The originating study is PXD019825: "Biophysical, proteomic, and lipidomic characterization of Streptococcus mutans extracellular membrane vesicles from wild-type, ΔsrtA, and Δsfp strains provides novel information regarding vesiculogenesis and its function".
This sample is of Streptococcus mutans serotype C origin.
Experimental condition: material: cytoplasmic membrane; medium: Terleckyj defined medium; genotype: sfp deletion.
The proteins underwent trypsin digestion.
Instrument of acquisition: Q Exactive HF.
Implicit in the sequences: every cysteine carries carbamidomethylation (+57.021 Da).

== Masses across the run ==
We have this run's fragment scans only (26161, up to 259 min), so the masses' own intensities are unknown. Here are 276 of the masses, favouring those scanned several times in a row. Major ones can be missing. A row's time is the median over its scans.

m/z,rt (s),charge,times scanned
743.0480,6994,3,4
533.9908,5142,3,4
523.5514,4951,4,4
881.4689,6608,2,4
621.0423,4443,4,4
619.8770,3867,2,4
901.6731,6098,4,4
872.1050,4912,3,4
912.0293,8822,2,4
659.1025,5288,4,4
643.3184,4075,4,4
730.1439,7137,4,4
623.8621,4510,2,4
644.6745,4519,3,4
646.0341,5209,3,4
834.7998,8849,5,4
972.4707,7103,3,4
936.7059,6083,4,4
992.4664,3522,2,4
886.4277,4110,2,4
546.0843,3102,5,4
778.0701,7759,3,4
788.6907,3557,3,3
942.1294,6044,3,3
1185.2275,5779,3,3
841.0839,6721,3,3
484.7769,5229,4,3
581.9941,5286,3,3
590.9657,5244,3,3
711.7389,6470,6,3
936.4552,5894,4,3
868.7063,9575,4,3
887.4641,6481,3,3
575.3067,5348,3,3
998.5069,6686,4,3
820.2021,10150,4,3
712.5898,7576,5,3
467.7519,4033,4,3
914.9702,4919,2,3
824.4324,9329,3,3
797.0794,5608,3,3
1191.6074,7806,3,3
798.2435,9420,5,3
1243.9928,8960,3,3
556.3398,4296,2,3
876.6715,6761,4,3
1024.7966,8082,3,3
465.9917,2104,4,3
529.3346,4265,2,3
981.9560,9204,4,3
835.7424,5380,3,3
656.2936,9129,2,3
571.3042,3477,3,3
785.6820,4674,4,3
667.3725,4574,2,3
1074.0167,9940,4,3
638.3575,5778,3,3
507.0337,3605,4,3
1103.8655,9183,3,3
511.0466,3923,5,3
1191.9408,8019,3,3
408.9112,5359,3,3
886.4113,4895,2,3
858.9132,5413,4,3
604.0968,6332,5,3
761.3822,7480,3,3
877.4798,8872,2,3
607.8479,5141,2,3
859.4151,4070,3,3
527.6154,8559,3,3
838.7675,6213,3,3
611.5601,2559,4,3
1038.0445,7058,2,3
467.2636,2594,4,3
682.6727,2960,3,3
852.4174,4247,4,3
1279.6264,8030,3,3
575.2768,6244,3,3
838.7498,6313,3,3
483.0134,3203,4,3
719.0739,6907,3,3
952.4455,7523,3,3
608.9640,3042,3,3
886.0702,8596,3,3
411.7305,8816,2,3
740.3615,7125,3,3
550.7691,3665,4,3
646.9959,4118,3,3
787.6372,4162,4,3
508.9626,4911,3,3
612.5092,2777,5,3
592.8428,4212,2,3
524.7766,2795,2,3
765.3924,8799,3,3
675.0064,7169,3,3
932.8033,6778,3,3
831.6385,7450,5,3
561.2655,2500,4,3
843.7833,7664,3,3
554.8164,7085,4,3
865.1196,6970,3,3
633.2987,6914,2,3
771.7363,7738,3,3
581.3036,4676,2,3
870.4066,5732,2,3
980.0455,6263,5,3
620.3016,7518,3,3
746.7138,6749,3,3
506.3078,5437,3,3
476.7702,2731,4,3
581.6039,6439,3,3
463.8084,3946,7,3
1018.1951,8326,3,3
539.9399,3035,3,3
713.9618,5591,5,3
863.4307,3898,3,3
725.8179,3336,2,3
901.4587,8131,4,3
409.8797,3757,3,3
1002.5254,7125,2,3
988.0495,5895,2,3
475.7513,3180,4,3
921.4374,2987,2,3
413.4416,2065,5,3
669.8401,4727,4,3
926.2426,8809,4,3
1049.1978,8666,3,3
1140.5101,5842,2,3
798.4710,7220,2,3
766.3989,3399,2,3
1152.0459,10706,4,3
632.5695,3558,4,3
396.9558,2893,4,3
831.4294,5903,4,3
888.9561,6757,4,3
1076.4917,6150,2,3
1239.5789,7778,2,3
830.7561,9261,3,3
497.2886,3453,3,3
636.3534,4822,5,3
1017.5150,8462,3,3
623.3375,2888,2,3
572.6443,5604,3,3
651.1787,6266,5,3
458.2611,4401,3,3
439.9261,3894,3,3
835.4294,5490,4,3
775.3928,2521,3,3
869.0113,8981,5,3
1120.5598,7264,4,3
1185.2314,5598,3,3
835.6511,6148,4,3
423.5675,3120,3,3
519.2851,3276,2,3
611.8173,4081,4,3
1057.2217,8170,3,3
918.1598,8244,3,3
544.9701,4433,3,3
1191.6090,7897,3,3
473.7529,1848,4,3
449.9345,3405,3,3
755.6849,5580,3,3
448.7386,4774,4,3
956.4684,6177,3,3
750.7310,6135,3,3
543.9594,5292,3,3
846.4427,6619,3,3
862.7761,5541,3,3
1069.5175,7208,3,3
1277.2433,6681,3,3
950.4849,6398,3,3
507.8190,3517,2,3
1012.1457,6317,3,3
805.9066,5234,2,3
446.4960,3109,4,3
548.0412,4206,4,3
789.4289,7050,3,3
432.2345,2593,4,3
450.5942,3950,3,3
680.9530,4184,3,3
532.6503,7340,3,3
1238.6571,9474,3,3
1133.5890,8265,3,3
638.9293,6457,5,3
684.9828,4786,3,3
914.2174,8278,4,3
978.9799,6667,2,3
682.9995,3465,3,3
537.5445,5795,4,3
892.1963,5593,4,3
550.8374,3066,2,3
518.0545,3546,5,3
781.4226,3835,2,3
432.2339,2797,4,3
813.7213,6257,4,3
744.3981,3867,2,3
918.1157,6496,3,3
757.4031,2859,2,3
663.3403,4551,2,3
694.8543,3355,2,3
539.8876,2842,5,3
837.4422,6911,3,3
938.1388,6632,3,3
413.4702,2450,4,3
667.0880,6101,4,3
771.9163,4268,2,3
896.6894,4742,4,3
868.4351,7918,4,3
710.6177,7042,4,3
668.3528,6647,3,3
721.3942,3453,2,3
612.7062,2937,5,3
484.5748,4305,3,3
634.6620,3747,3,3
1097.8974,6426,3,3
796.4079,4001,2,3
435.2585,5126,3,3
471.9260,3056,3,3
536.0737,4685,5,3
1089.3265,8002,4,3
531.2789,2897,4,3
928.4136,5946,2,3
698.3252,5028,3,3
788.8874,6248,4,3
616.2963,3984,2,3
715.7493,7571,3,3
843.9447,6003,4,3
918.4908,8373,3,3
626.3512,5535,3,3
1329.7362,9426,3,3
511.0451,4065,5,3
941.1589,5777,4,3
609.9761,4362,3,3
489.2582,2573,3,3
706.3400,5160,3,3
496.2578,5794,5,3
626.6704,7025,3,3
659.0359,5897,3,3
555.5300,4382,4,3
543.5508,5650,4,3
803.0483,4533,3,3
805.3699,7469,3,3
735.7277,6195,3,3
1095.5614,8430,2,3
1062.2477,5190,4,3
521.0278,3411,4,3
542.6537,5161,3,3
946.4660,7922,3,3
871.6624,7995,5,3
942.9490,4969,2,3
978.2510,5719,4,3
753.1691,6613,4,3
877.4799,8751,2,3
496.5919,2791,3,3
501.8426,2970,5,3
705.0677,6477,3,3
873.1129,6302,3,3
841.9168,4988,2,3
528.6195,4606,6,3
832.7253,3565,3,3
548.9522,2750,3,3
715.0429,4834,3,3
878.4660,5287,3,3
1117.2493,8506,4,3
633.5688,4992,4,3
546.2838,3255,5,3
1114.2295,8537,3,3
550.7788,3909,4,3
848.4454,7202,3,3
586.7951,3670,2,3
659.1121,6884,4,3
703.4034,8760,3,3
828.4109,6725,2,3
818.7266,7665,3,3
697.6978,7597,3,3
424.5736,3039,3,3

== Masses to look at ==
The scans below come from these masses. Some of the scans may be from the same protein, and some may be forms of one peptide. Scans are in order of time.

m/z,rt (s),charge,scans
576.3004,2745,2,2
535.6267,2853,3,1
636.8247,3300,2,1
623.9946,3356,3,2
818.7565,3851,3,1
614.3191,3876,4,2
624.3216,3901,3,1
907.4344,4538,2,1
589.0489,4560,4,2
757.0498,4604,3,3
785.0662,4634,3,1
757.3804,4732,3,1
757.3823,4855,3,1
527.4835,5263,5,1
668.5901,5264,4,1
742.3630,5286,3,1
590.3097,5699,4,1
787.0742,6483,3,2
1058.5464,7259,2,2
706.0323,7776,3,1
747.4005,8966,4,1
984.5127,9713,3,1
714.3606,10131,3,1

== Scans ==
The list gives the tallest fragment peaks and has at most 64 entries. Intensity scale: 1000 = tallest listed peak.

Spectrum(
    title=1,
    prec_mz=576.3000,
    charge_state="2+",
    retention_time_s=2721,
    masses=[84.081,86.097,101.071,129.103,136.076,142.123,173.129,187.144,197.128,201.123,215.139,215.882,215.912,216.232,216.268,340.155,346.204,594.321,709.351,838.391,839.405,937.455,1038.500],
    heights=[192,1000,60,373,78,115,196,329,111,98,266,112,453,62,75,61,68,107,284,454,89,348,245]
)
Best match: ITVEDTFQAK (very high, 99%)
From: ABC transporter substrate-binding protein (IGS65_000420, A0AAX1K2I9)
Explained peaks:
y3: 346.20
y5: 594.32
y6: 709.35
y7: 838.39
y8: 937.46
y9: 1038.50
b2: 215.14
y1-H2O: 129.10
y2-NH3: 201.12
b2-H2O: 197.13
a2: 187.14
Imm-K-NH3: 84.08
Imm-L/I: 86.10
Imm-Q: 101.07

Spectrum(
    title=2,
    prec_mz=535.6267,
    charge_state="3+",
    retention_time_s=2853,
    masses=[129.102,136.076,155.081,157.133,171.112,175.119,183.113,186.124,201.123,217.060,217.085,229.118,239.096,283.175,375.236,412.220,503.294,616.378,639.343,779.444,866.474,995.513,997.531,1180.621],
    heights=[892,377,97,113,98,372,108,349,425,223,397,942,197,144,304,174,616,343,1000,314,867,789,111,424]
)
Best match: IDVPGKESYIQTVR (very high, 99%)
From: Transcriptional regulatory protein DltR (gcrR, Q9S151)
Explained peaks:
y1: 175.12
y3: 375.24
y4: 503.29
y5: 616.38
y6: 779.44
y7: 866.47
y8: 995.51
y11 2+: 639.34
b2: 229.12
a2: 201.12
int. PG: 155.08
int. GK: 186.12
int. PGK: 283.18
int. PGKE: 412.22
Imm-Y: 136.08

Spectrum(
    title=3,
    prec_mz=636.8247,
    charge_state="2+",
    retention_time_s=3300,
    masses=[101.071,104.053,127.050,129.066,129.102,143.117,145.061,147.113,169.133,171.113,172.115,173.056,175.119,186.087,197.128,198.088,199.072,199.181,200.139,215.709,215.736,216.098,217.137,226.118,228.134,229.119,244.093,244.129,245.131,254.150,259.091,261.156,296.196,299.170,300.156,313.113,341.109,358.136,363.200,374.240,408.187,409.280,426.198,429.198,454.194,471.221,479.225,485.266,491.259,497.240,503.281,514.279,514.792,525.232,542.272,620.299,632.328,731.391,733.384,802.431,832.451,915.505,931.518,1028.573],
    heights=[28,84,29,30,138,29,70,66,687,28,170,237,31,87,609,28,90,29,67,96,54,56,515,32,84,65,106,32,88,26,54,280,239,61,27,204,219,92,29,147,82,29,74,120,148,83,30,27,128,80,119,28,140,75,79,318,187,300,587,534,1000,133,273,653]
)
Best match: N(+0.98)GANLAVEEINK (high, 95%)
From: ABC transporter substrate-binding protein (IGS65_000420, A0AAX1K2I9)
Explained peaks:
y1: 147.11
y2: 261.16
y3: 374.24
y4: 503.28
y5: 632.33
y6: 731.39
y7: 802.43
b2: 173.06
b3: 244.09
b4: 358.14
b5: 471.22
y1-H2O: 129.10
y2-NH3: 244.13
b4-NH3: 341.11
b5-NH3: 454.19
b6-NH3: 525.23
a2: 145.06
a3: 216.10
int. ANL: 299.17
int. AVE: 300.16
int. AVEE: 429.20

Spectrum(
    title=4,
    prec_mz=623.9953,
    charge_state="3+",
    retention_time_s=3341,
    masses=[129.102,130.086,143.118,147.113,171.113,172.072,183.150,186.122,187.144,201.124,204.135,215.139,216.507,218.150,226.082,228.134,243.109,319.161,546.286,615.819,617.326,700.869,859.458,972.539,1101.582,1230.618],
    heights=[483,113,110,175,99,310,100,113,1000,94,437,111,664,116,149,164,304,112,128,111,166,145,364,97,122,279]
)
Best match: NGANLAVEEINKAGGIDGK (very high, 99%)
From: ABC transporter substrate-binding protein (IGS65_000420, A0AAX1K2I9)
Explained peaks:
y1: 147.11
y2: 204.14
y3: 319.16
y6: 546.29
y7: 617.33
y9: 859.46
y10: 972.54
y11: 1101.58
y12: 1230.62
y12 2+: 615.82
y14 2+: 700.87
b2: 172.07
b3: 243.11
y1-H2O: 129.10
y1-NH3: 130.09
y2-H2O: 186.12
b3-NH3: 226.08
int. AV-CO: 143.12
int. AV: 171.11
int. NL: 228.13

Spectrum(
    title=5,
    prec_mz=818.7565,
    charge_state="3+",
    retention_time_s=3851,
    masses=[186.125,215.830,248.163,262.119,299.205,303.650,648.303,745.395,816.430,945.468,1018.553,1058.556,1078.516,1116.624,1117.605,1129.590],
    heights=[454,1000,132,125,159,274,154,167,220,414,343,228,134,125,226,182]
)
Best match: GKITVEDTFQAKDQDFQAALTK (low, 60%)
From: ABC transporter substrate-binding protein (IGS65_000420, A0AAX1K2I9), if the peptide is right
Explained peaks:
y2: 248.16
y19 2+: 1078.52
b2: 186.13
b3: 299.21

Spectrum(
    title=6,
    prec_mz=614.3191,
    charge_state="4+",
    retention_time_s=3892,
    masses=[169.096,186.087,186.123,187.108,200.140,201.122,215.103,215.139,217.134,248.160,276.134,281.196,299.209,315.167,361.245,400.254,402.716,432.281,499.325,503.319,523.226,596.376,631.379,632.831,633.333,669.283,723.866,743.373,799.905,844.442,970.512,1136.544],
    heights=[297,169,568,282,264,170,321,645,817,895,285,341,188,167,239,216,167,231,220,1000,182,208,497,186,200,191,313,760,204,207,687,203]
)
Best match: GKITVEDTFQAKDQDFQAALTK (very high, 99%)
From: ABC transporter substrate-binding protein (IGS65_000420, A0AAX1K2I9)
Explained peaks:
y2: 248.16
y3: 361.25
y4: 432.28
y5: 503.32
y6: 631.38
y11 2+: 632.83
b2: 186.12
b3: 299.21
b4: 400.25
b5: 499.33
b8: 844.44
y13-NH3 2+: 723.87
b2-NH3: 169.10
b3-H2O: 281.20
int. AK: 200.14
int. TV: 201.12
int. IT: 215.14
int. FQ: 276.13
int. AKD: 315.17
y11 2+ 13C: 633.33

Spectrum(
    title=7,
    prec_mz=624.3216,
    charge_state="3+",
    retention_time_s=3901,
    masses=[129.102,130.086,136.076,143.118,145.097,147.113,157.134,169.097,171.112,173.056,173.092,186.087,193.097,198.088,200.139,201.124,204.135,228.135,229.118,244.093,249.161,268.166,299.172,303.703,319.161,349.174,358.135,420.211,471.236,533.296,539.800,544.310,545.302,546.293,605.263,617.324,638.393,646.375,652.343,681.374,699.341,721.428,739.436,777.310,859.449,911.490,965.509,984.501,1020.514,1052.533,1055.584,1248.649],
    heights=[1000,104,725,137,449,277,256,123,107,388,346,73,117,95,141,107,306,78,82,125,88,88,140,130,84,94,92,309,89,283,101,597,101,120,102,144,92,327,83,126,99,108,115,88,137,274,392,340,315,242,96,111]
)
Compared with scan 4, the neutral mass is about 0.98 Da heavier. Shared peaks include that scan's y1, y2, y3, y6, y7 and y9. Shifted by that mass: scan 4's b2 to 173.06, b3 to 244.09.
Best match: N(+0.98)GANLAVEEINKAGGIDGK (very high, 98%)
From: ABC transporter substrate-binding protein (IGS65_000420, A0AAX1K2I9)
Explained peaks:
y1: 147.11
y2: 204.14
y3: 319.16
y6: 546.29
y7: 617.32
y9: 859.45
b2: 173.06
b3: 244.09
b4: 358.14
y1-H2O: 129.10
y1-NH3: 130.09

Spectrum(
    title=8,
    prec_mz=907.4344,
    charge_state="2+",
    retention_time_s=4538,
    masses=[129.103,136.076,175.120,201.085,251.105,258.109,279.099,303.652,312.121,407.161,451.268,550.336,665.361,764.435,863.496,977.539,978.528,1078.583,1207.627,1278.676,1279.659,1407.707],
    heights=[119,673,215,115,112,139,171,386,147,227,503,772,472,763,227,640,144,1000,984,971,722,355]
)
Best match: YDQEAETNVVDVYIR (very high, 99%)
From: Transcriptional regulatory protein DltR (gcrR, Q9S151)
Explained peaks:
y1: 175.12
y3: 451.27
y4: 550.34
y5: 665.36
y6: 764.44
y7: 863.50
y8: 977.54
y9: 1078.58
y10: 1207.63
y11: 1278.68
y12: 1407.71
b2: 279.10
b3: 407.16
a2: 251.11
int. QE: 258.11
Imm-Y: 136.08

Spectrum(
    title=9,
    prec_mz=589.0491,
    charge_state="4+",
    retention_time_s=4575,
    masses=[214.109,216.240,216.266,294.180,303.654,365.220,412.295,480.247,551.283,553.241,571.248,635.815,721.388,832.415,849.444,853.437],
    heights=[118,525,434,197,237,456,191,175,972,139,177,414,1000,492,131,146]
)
Best match: KVALYYDKSSDYAQGIADAFK (high, 90%)
From: ABC transporter substrate-binding protein (IGS65_000420, A0AAX1K2I9)
Explained peaks:
y2: 294.18
y3: 365.22
y4: 480.25
y5: 551.28
y7: 721.39
y8: 849.44
b4: 412.30
b7: 853.44
b11 2+: 635.82
y8-NH3: 832.42

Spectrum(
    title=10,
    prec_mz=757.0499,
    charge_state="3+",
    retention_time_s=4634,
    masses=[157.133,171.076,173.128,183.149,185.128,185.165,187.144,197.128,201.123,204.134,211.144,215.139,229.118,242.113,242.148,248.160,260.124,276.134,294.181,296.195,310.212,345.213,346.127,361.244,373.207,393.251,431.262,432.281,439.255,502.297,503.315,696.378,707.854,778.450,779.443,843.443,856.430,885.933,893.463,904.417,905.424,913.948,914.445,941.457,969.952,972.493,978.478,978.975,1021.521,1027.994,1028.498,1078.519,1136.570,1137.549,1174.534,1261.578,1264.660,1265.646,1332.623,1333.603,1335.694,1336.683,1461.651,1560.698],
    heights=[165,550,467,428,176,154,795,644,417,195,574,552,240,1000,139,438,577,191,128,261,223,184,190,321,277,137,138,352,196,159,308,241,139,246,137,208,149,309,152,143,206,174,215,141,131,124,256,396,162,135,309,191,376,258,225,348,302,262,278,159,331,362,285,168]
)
Against scan 6, the neutral mass is about 185.12 Da lighter. Shared peaks include that scan's y2, y3, y4 and y5. Moved by the same mass: that scan's b4 to 215.14 (b2 here).
Best match: ITVEDTFQAKDQDFQAALTK (very high, 99%)
From: ABC transporter substrate-binding protein (IGS65_000420, A0AAX1K2I9)
Explained peaks:
y2: 248.16
y3: 361.24
y4: 432.28
y5: 503.32
y7: 778.45
y8: 893.46
y9: 1021.52
y10: 1136.57
y11: 1264.66
y12: 1335.69
y15 2+: 856.43
y16 2+: 913.95
y17 2+: 978.48
y18 2+: 1027.99
y19 2+: 1078.52
b2: 215.14
y16-NH3 2+: 905.42
y17-NH3 2+: 969.95
b2-H2O: 197.13
b3-H2O: 296.20
a2: 187.14
y16 2+ 13C: 914.45
y17 2+ 13C: 978.98
y18 2+ 13C: 1028.50

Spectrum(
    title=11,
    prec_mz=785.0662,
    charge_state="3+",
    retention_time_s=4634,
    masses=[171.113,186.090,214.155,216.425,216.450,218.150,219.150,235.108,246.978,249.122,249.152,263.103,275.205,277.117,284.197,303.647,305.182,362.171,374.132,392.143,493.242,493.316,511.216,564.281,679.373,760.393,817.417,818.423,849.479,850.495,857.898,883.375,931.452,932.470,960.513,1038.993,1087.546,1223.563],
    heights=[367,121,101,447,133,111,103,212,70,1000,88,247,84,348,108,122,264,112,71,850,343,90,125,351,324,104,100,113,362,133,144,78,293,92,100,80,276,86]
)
Best match: VALYYDKSSDYAQGIADAFKK (high, 90%)
From: ABC transporter substrate-binding protein (IGS65_000420, A0AAX1K2I9)
Explained peaks:
y2: 275.21
y4: 493.32
y6: 679.37
y8: 849.48
b2: 171.11
b3: 284.20
y9-NH3: 960.51
Probably co-isolated: FEDFVFNDNHGVNGPVAGMSAK/3 at m/z 784.69, with y2 218.15, b2 277.12, y3 305.18, b3 392.14, y5 493.24, y6 564.28, y9 817.42

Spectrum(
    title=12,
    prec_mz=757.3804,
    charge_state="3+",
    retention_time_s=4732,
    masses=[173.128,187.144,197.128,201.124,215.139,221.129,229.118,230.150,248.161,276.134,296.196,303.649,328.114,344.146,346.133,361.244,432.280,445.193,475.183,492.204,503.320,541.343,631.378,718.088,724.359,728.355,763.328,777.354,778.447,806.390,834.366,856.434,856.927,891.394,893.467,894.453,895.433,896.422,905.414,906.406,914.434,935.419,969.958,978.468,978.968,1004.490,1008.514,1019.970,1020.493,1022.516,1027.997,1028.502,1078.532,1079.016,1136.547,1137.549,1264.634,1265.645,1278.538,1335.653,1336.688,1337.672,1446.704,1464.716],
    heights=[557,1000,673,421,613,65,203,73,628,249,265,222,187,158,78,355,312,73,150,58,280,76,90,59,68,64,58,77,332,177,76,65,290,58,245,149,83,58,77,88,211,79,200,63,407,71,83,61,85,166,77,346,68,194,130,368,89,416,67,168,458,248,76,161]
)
Compared with scan 10, the neutral mass is about 0.99 Da heavier. The peaks in common include scan 10's b2, y2, y3, y4, y5, y7 and y8. Moved by the same mass, divided by the ion's charge: that scan's y9 to 1022.52, y10 to 1137.55, y11 to 1265.65, y12 to 1336.69, y15 2+ to 856.93.
Best match: ITVEDTFQAKDQ(+0.98)DFQAALTK (high, 95%)
From: ABC transporter substrate-binding protein (IGS65_000420, A0AAX1K2I9)
Explained peaks:
y2: 248.16
y3: 361.24
y4: 432.28
y5: 503.32
y6: 631.38
y7: 778.45
y8: 893.47
y9: 1022.52
y10: 1137.55
y11: 1265.65
y12: 1336.69
y13: 1464.72
y15 2+: 856.93
y16 2+: 914.43
y17 2+: 978.97
y18 2+: 1028.50
y19 2+: 1079.02
b2: 215.14
b7: 806.39
y2-H2O: 230.15
y9-H2O: 1004.49
y13-H2O: 1446.70
y13-NH3 2+: 724.36
y17-H2O 2+: 969.96
y18-NH3 2+: 1019.97
b2-H2O: 197.13
b3-H2O: 296.20
a2: 187.14
int. TV-CO: 173.13
int. TV: 201.12
int. VE: 229.12
int. FQ: 276.13
int. VED: 344.15
int. TVED: 445.19

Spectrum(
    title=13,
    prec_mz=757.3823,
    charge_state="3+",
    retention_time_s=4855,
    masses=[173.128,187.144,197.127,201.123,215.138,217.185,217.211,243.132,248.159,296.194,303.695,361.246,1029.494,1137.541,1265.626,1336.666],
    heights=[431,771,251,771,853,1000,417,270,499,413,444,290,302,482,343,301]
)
Best match: ITVEDTFQAKDQ(+0.98)DFQAALTK (low, 50%); or ITVEDTFQAKDQDFQ(+0.98)AALTK (very low, 35%)
From: ABC transporter substrate-binding protein (IGS65_000420, A0AAX1K2I9)
Explained peaks, taking the likeliest candidate:
y2: 248.16
y3: 361.25
y10: 1137.54
y11: 1265.63
y12: 1336.67
b2: 215.14
b2-H2O: 197.13
b3-H2O: 296.19
a2: 187.14
int. TV-CO: 173.13
int. TV: 201.12

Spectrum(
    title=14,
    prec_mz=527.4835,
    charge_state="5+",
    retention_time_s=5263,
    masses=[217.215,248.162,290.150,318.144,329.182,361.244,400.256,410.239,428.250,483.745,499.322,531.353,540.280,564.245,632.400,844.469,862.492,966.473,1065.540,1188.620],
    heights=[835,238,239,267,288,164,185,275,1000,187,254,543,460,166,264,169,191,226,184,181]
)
Best match: FKNKDFDAIVIPGYYTETGLITK (high, 90%)
From: ABC transporter substrate-binding protein (IGS65_000420, A0AAX1K2I9)
Explained peaks:
y2: 248.16
y3: 361.24
y5: 531.35
y6: 632.40
y8: 862.49
y10: 1188.62
b8: 966.47
b8 2+: 483.75
b9 2+: 540.28
int. PGY: 318.14

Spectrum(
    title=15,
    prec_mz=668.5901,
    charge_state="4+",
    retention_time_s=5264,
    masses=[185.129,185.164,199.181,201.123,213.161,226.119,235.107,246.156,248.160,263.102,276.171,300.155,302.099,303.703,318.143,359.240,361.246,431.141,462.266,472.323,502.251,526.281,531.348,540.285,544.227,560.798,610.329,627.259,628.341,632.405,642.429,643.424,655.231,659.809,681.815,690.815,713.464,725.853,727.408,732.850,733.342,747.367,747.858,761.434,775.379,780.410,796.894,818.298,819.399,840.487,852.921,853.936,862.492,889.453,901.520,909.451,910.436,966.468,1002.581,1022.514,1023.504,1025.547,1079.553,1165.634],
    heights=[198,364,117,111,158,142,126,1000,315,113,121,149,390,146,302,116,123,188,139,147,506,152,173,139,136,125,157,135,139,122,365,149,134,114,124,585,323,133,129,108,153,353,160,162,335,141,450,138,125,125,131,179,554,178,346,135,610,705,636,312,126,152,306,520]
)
Best match: none found

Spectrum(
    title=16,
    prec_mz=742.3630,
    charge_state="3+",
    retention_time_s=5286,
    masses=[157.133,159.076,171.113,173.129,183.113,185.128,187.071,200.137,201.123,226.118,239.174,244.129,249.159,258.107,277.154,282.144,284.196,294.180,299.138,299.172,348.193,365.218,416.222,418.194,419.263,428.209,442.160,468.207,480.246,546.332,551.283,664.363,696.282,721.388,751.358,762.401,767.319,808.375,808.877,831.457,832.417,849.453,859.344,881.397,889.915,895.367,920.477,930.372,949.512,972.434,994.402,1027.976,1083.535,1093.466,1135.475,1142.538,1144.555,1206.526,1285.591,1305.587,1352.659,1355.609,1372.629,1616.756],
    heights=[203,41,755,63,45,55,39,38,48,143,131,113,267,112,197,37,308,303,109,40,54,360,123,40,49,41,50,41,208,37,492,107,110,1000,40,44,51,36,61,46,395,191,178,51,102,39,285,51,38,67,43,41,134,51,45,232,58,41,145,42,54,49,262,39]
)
Compared with scan 9, the neutral mass is about 128.10 Da lighter. The peaks in common include scan 9's y2, y3, y4, y5, y7 and y8. Moved by the same mass: scan 9's b4 to 284.20 (b3 here).
Best match: VALYYDKSSDYAQGIADAFK (very high, 99%)
From: ABC transporter substrate-binding protein (IGS65_000420, A0AAX1K2I9)
Explained peaks:
y2: 294.18
y3: 365.22
y3 2+: 183.11
y4: 480.25
y5: 551.28
y6: 664.36
y7: 721.39
y8: 849.45
y9: 920.48
y10: 1083.54
y12: 1285.59
y13: 1372.63
y15 2+: 808.38
y16 2+: 889.92
y18 2+: 1027.98
b2: 171.11
b3: 284.20
b10: 1142.54
b11: 1305.59
y2-NH3: 277.15
y3-NH3: 348.19
y8-NH3: 832.42
y8-H2O 2+: 416.22
y13-NH3: 1355.61
y16-NH3 2+: 881.40
int. AL-CO: 157.13
int. AD-CO: 159.08
int. AL: 185.13
int. AD: 187.07
int. DK: 244.13
int. ADA: 258.11
int. QGI: 299.17
int. DKSS: 418.19
int. YYD: 442.16
y15 2+ 13C: 808.88

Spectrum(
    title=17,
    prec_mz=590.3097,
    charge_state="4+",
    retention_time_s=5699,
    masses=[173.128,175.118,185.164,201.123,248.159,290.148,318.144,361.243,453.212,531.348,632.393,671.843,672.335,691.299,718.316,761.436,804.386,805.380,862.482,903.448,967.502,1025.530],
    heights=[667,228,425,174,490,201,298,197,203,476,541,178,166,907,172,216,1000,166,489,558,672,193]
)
Compared with scan 14, this peptide measures about 275.17 Da lighter. Shared peaks include scan 14's y2, y3, y5, y6 and y8. Shifted by that mass: that scan's b8 to 691.30 (b6 here).
Best match: NKDFDAIVIPGYYTETGLITK (very high, 99%)
From: ABC transporter substrate-binding protein (IGS65_000420, A0AAX1K2I9)
Explained peaks:
y2: 248.16
y3: 361.24
y5: 531.35
y6: 632.39
y7: 761.44
y8: 862.48
y12 2+: 671.84
b6: 691.30
b7: 804.39
b8: 903.45
int. PGY: 318.14

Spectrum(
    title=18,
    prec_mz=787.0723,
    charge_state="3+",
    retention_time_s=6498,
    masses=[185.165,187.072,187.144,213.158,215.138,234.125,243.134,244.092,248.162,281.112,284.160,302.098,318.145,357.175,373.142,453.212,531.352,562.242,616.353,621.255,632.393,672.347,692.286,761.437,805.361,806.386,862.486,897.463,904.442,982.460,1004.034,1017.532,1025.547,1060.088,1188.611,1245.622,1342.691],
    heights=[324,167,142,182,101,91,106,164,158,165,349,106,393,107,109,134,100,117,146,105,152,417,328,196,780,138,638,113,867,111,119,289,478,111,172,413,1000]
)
Compared with scan 17, the neutral mass is about 0.99 Da heavier. Shared peaks include scan 17's y2, y5, y6, y7 and y8. Shifted by that mass: scan 17's b6 to 692.29, b7 to 805.36, b8 to 904.44.
Best match: N(+0.98)KDFDAIVIPGYYTETGLITK (high, 85%)
From: ABC transporter substrate-binding protein (IGS65_000420, A0AAX1K2I9)
Explained peaks:
y2: 248.16
y5: 531.35
y6: 632.39
y7: 761.44
y8: 862.49
y9: 1025.55
y10: 1188.61
y11: 1245.62
y12: 1342.69
b5: 621.26
b6: 692.29
b7: 805.36
b8: 904.44
b9: 1017.53
int. IV-CO: 185.17
int. DA: 187.07
int. IT-CO: 187.14
int. IV: 213.16
int. IT: 215.14
int. PGY: 318.15

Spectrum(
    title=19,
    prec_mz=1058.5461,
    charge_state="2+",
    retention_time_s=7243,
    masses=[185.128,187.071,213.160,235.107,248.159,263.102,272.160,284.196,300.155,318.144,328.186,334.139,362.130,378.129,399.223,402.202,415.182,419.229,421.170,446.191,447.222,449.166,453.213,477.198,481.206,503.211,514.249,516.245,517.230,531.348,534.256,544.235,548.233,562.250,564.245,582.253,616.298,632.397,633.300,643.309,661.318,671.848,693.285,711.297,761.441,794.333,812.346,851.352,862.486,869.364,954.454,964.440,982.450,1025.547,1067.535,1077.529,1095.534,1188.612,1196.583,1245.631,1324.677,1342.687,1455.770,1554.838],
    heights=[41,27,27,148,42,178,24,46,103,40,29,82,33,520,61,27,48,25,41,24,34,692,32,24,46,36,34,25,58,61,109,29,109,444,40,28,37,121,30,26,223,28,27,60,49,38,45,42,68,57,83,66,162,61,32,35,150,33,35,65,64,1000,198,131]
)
Against scan 17, the neutral mass is about 242.13 Da lighter. Recurring here: scan 17's y2, y5, y6, y7, y8 and y12 2+. Moved by the same mass: scan 17's b6 to 449.17 (b4 here), b7 to 562.25 (b5 here), b8 to 661.32 (b6 here).
Best match: DFDAIVIPGYYTETGLITK (very high, 99%)
From: ABC transporter substrate-binding protein (IGS65_000420, A0AAX1K2I9)
Explained peaks:
y2: 248.16
y5: 531.35
y6: 632.40
y7: 761.44
y8: 862.49
y9: 1025.55
y10: 1188.61
y11: 1245.63
y12: 1342.69
y12 2+: 671.85
y13: 1455.77
y14: 1554.84
b2: 263.10
b3: 378.13
b4: 449.17
b5: 562.25
b6: 661.32
y12-H2O: 1324.68
b5-H2O: 544.24
b6-H2O: 643.31
a2: 235.11
a4: 421.17
a5: 534.26
int. AI: 185.13
int. DA: 187.07
int. IV: 213.16
int. TGL: 272.16
int. AIV: 284.20
int. DAI: 300.16
int. PGY: 318.14
int. FDA: 334.14
int. DAIV: 399.22
int. FDAI: 447.22
int. PGYY: 481.21
int. PGYYT: 582.25
int. PGYYTE: 711.30

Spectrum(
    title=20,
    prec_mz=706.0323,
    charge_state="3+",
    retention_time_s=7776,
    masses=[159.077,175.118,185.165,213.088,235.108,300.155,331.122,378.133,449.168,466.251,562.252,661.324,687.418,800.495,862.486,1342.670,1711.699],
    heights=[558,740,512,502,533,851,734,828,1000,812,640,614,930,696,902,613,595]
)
Same neutral mass as scan 19, in a different charge state, but 9 min later. Recurring here: scan 19's b3, b4, b5, b6, y8 and y12.
Best match: DFDAIVIPGYYTETGLITK (high, 90%)
From: ABC transporter substrate-binding protein (IGS65_000420, A0AAX1K2I9)
Explained peaks:
y8: 862.49
y12: 1342.67
b3: 378.13
b4: 449.17
b5: 562.25
b6: 661.32
a2: 235.11
int. TG: 159.08
int. DAI: 300.16

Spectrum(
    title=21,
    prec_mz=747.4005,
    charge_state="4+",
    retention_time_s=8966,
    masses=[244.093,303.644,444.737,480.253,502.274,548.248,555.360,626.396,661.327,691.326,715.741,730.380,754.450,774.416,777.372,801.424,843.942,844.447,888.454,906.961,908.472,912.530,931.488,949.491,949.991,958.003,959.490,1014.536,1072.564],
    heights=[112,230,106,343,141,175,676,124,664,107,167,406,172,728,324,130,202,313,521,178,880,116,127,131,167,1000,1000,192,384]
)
Best match: REFDLLNALVENINQVMTREELLAR (high, 90%)
From: Transcriptional regulatory protein DltR (gcrR, Q9S151)
Explained peaks:
y12 2+: 730.38
y14 2+: 843.94
y15 2+: 908.47
y16 2+: 958.00
y17 2+: 1014.54
b4: 548.25
b5: 661.33
b6: 774.42
b7: 888.45
b7 2+: 444.74
b8: 959.49
b8 2+: 480.25
b9: 1072.56
y16-NH3 2+: 949.49
int. EN: 244.09
y14 2+ 13C: 844.45
y16-NH3 2+ 13C: 949.99

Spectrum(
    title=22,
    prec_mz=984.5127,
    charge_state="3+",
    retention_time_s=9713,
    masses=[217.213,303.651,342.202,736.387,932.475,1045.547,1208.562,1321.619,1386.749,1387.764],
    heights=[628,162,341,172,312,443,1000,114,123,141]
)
Best match: ALEKDFDLILLDLMLPEMDGYEVIR (low, 60%)
From: Transcriptional regulatory protein DltR (gcrR, Q9S151), if the peptide is right
Explained peaks:
y6: 736.39
y10: 1208.56
b8: 932.48
b9: 1045.55
b12: 1386.75
int. DLI: 342.20
b12 13C: 1387.76

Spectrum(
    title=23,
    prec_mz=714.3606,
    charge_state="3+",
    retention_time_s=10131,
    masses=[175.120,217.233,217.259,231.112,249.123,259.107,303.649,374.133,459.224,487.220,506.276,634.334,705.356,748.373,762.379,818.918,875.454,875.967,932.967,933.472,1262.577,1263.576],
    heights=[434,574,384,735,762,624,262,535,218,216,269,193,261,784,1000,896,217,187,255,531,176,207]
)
Best match: EFDLLNALVENINQVMTR with a sodium ion in place of a proton (+21.982 Da); the site is not settled (high, 90%)
From: Transcriptional regulatory protein DltR (gcrR, Q9S151)
Explained peaks:
y1: 175.12
y4: 506.28
y5: 634.33
y6: 748.37
y12 2+: 705.36
y13 2+: 762.38
y14 2+: 818.92
y15 2+: 875.45
y16 2+: 932.97
b2-H2O: 259.11
b3-H2O: 374.13
b4-H2O: 487.22
b11-H2O: 1262.58
b11-NH3: 1263.58
a2: 249.12
y16 2+ 13C: 933.47

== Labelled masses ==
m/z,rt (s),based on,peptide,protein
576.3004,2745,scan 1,ITVEDTFQAK,ABC transporter substrate-binding protein (A0AAX1K2I9)
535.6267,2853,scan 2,IDVPGKESYIQTVR,gcrR
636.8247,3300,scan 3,N(+0.98)GANLAVEEINK,ABC transporter substrate-binding protein (A0AAX1K2I9)
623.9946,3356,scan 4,NGANLAVEEINKAGGIDGK,ABC transporter substrate-binding protein (A0AAX1K2I9)
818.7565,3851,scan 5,GKITVEDTFQAKDQDFQAALTK (uncertain),"ABC transporter substrate-binding protein (A0AAX1K2I9), if the peptide is right"
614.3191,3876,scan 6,GKITVEDTFQAKDQDFQAALTK,ABC transporter substrate-binding protein (A0AAX1K2I9)
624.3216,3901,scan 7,N(+0.98)GANLAVEEINKAGGIDGK,ABC transporter substrate-binding protein (A0AAX1K2I9)
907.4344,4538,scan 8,YDQEAETNVVDVYIR,gcrR
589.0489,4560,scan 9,KVALYYDKSSDYAQGIADAFK,ABC transporter substrate-binding protein (A0AAX1K2I9)
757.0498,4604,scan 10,ITVEDTFQAKDQDFQAALTK,ABC transporter substrate-binding protein (A0AAX1K2I9)
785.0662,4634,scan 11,VALYYDKSSDYAQGIADAFKK,ABC transporter substrate-binding protein (A0AAX1K2I9)
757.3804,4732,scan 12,ITVEDTFQAKDQ(+0.98)DFQAALTK,ABC transporter substrate-binding protein (A0AAX1K2I9)
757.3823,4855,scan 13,ITVEDTFQAKDQ(+0.98)DFQAALTK (site uncertain),ABC transporter substrate-binding protein (A0AAX1K2I9)
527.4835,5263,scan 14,FKNKDFDAIVIPGYYTETGLITK,ABC transporter substrate-binding protein (A0AAX1K2I9)
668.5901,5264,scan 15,unassigned,-
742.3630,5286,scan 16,VALYYDKSSDYAQGIADAFK,ABC transporter substrate-binding protein (A0AAX1K2I9)
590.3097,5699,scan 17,NKDFDAIVIPGYYTETGLITK,ABC transporter substrate-binding protein (A0AAX1K2I9)
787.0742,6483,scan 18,N(+0.98)KDFDAIVIPGYYTETGLITK,ABC transporter substrate-binding protein (A0AAX1K2I9)
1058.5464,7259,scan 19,DFDAIVIPGYYTETGLITK,ABC transporter substrate-binding protein (A0AAX1K2I9)
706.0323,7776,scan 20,DFDAIVIPGYYTETGLITK,ABC transporter substrate-binding protein (A0AAX1K2I9)
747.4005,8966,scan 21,REFDLLNALVENINQVMTREELLAR,gcrR
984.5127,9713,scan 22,ALEKDFDLILLDLMLPEMDGYEVIR (uncertain),"gcrR, if the peptide is right"
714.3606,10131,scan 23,"EFDLLNALVENINQVMTR plus a sodium ion in place of a proton (+21.982 Da), site not determined",gcrR

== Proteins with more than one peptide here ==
- Scans 1, 3, 4, 6, 7, 9, 10, 11, 12, 13, 14, 16, 17, 18, 19 and 20: 11 peptides of ABC transporter substrate-binding protein (IGS65_000420, A0AAX1K2I9). These scans cover residues 61-79, 181-202 and 206-250 of its 390 residues. Scan 5 may belong here too.
- Scans 2, 8, 21 and 23: 4 peptides of Transcriptional regulatory protein DltR (gcrR, Q9S151). These scans cover residues 159-183, 187-201 and 207-220 of its 230 residues. Scan 22 may belong here too.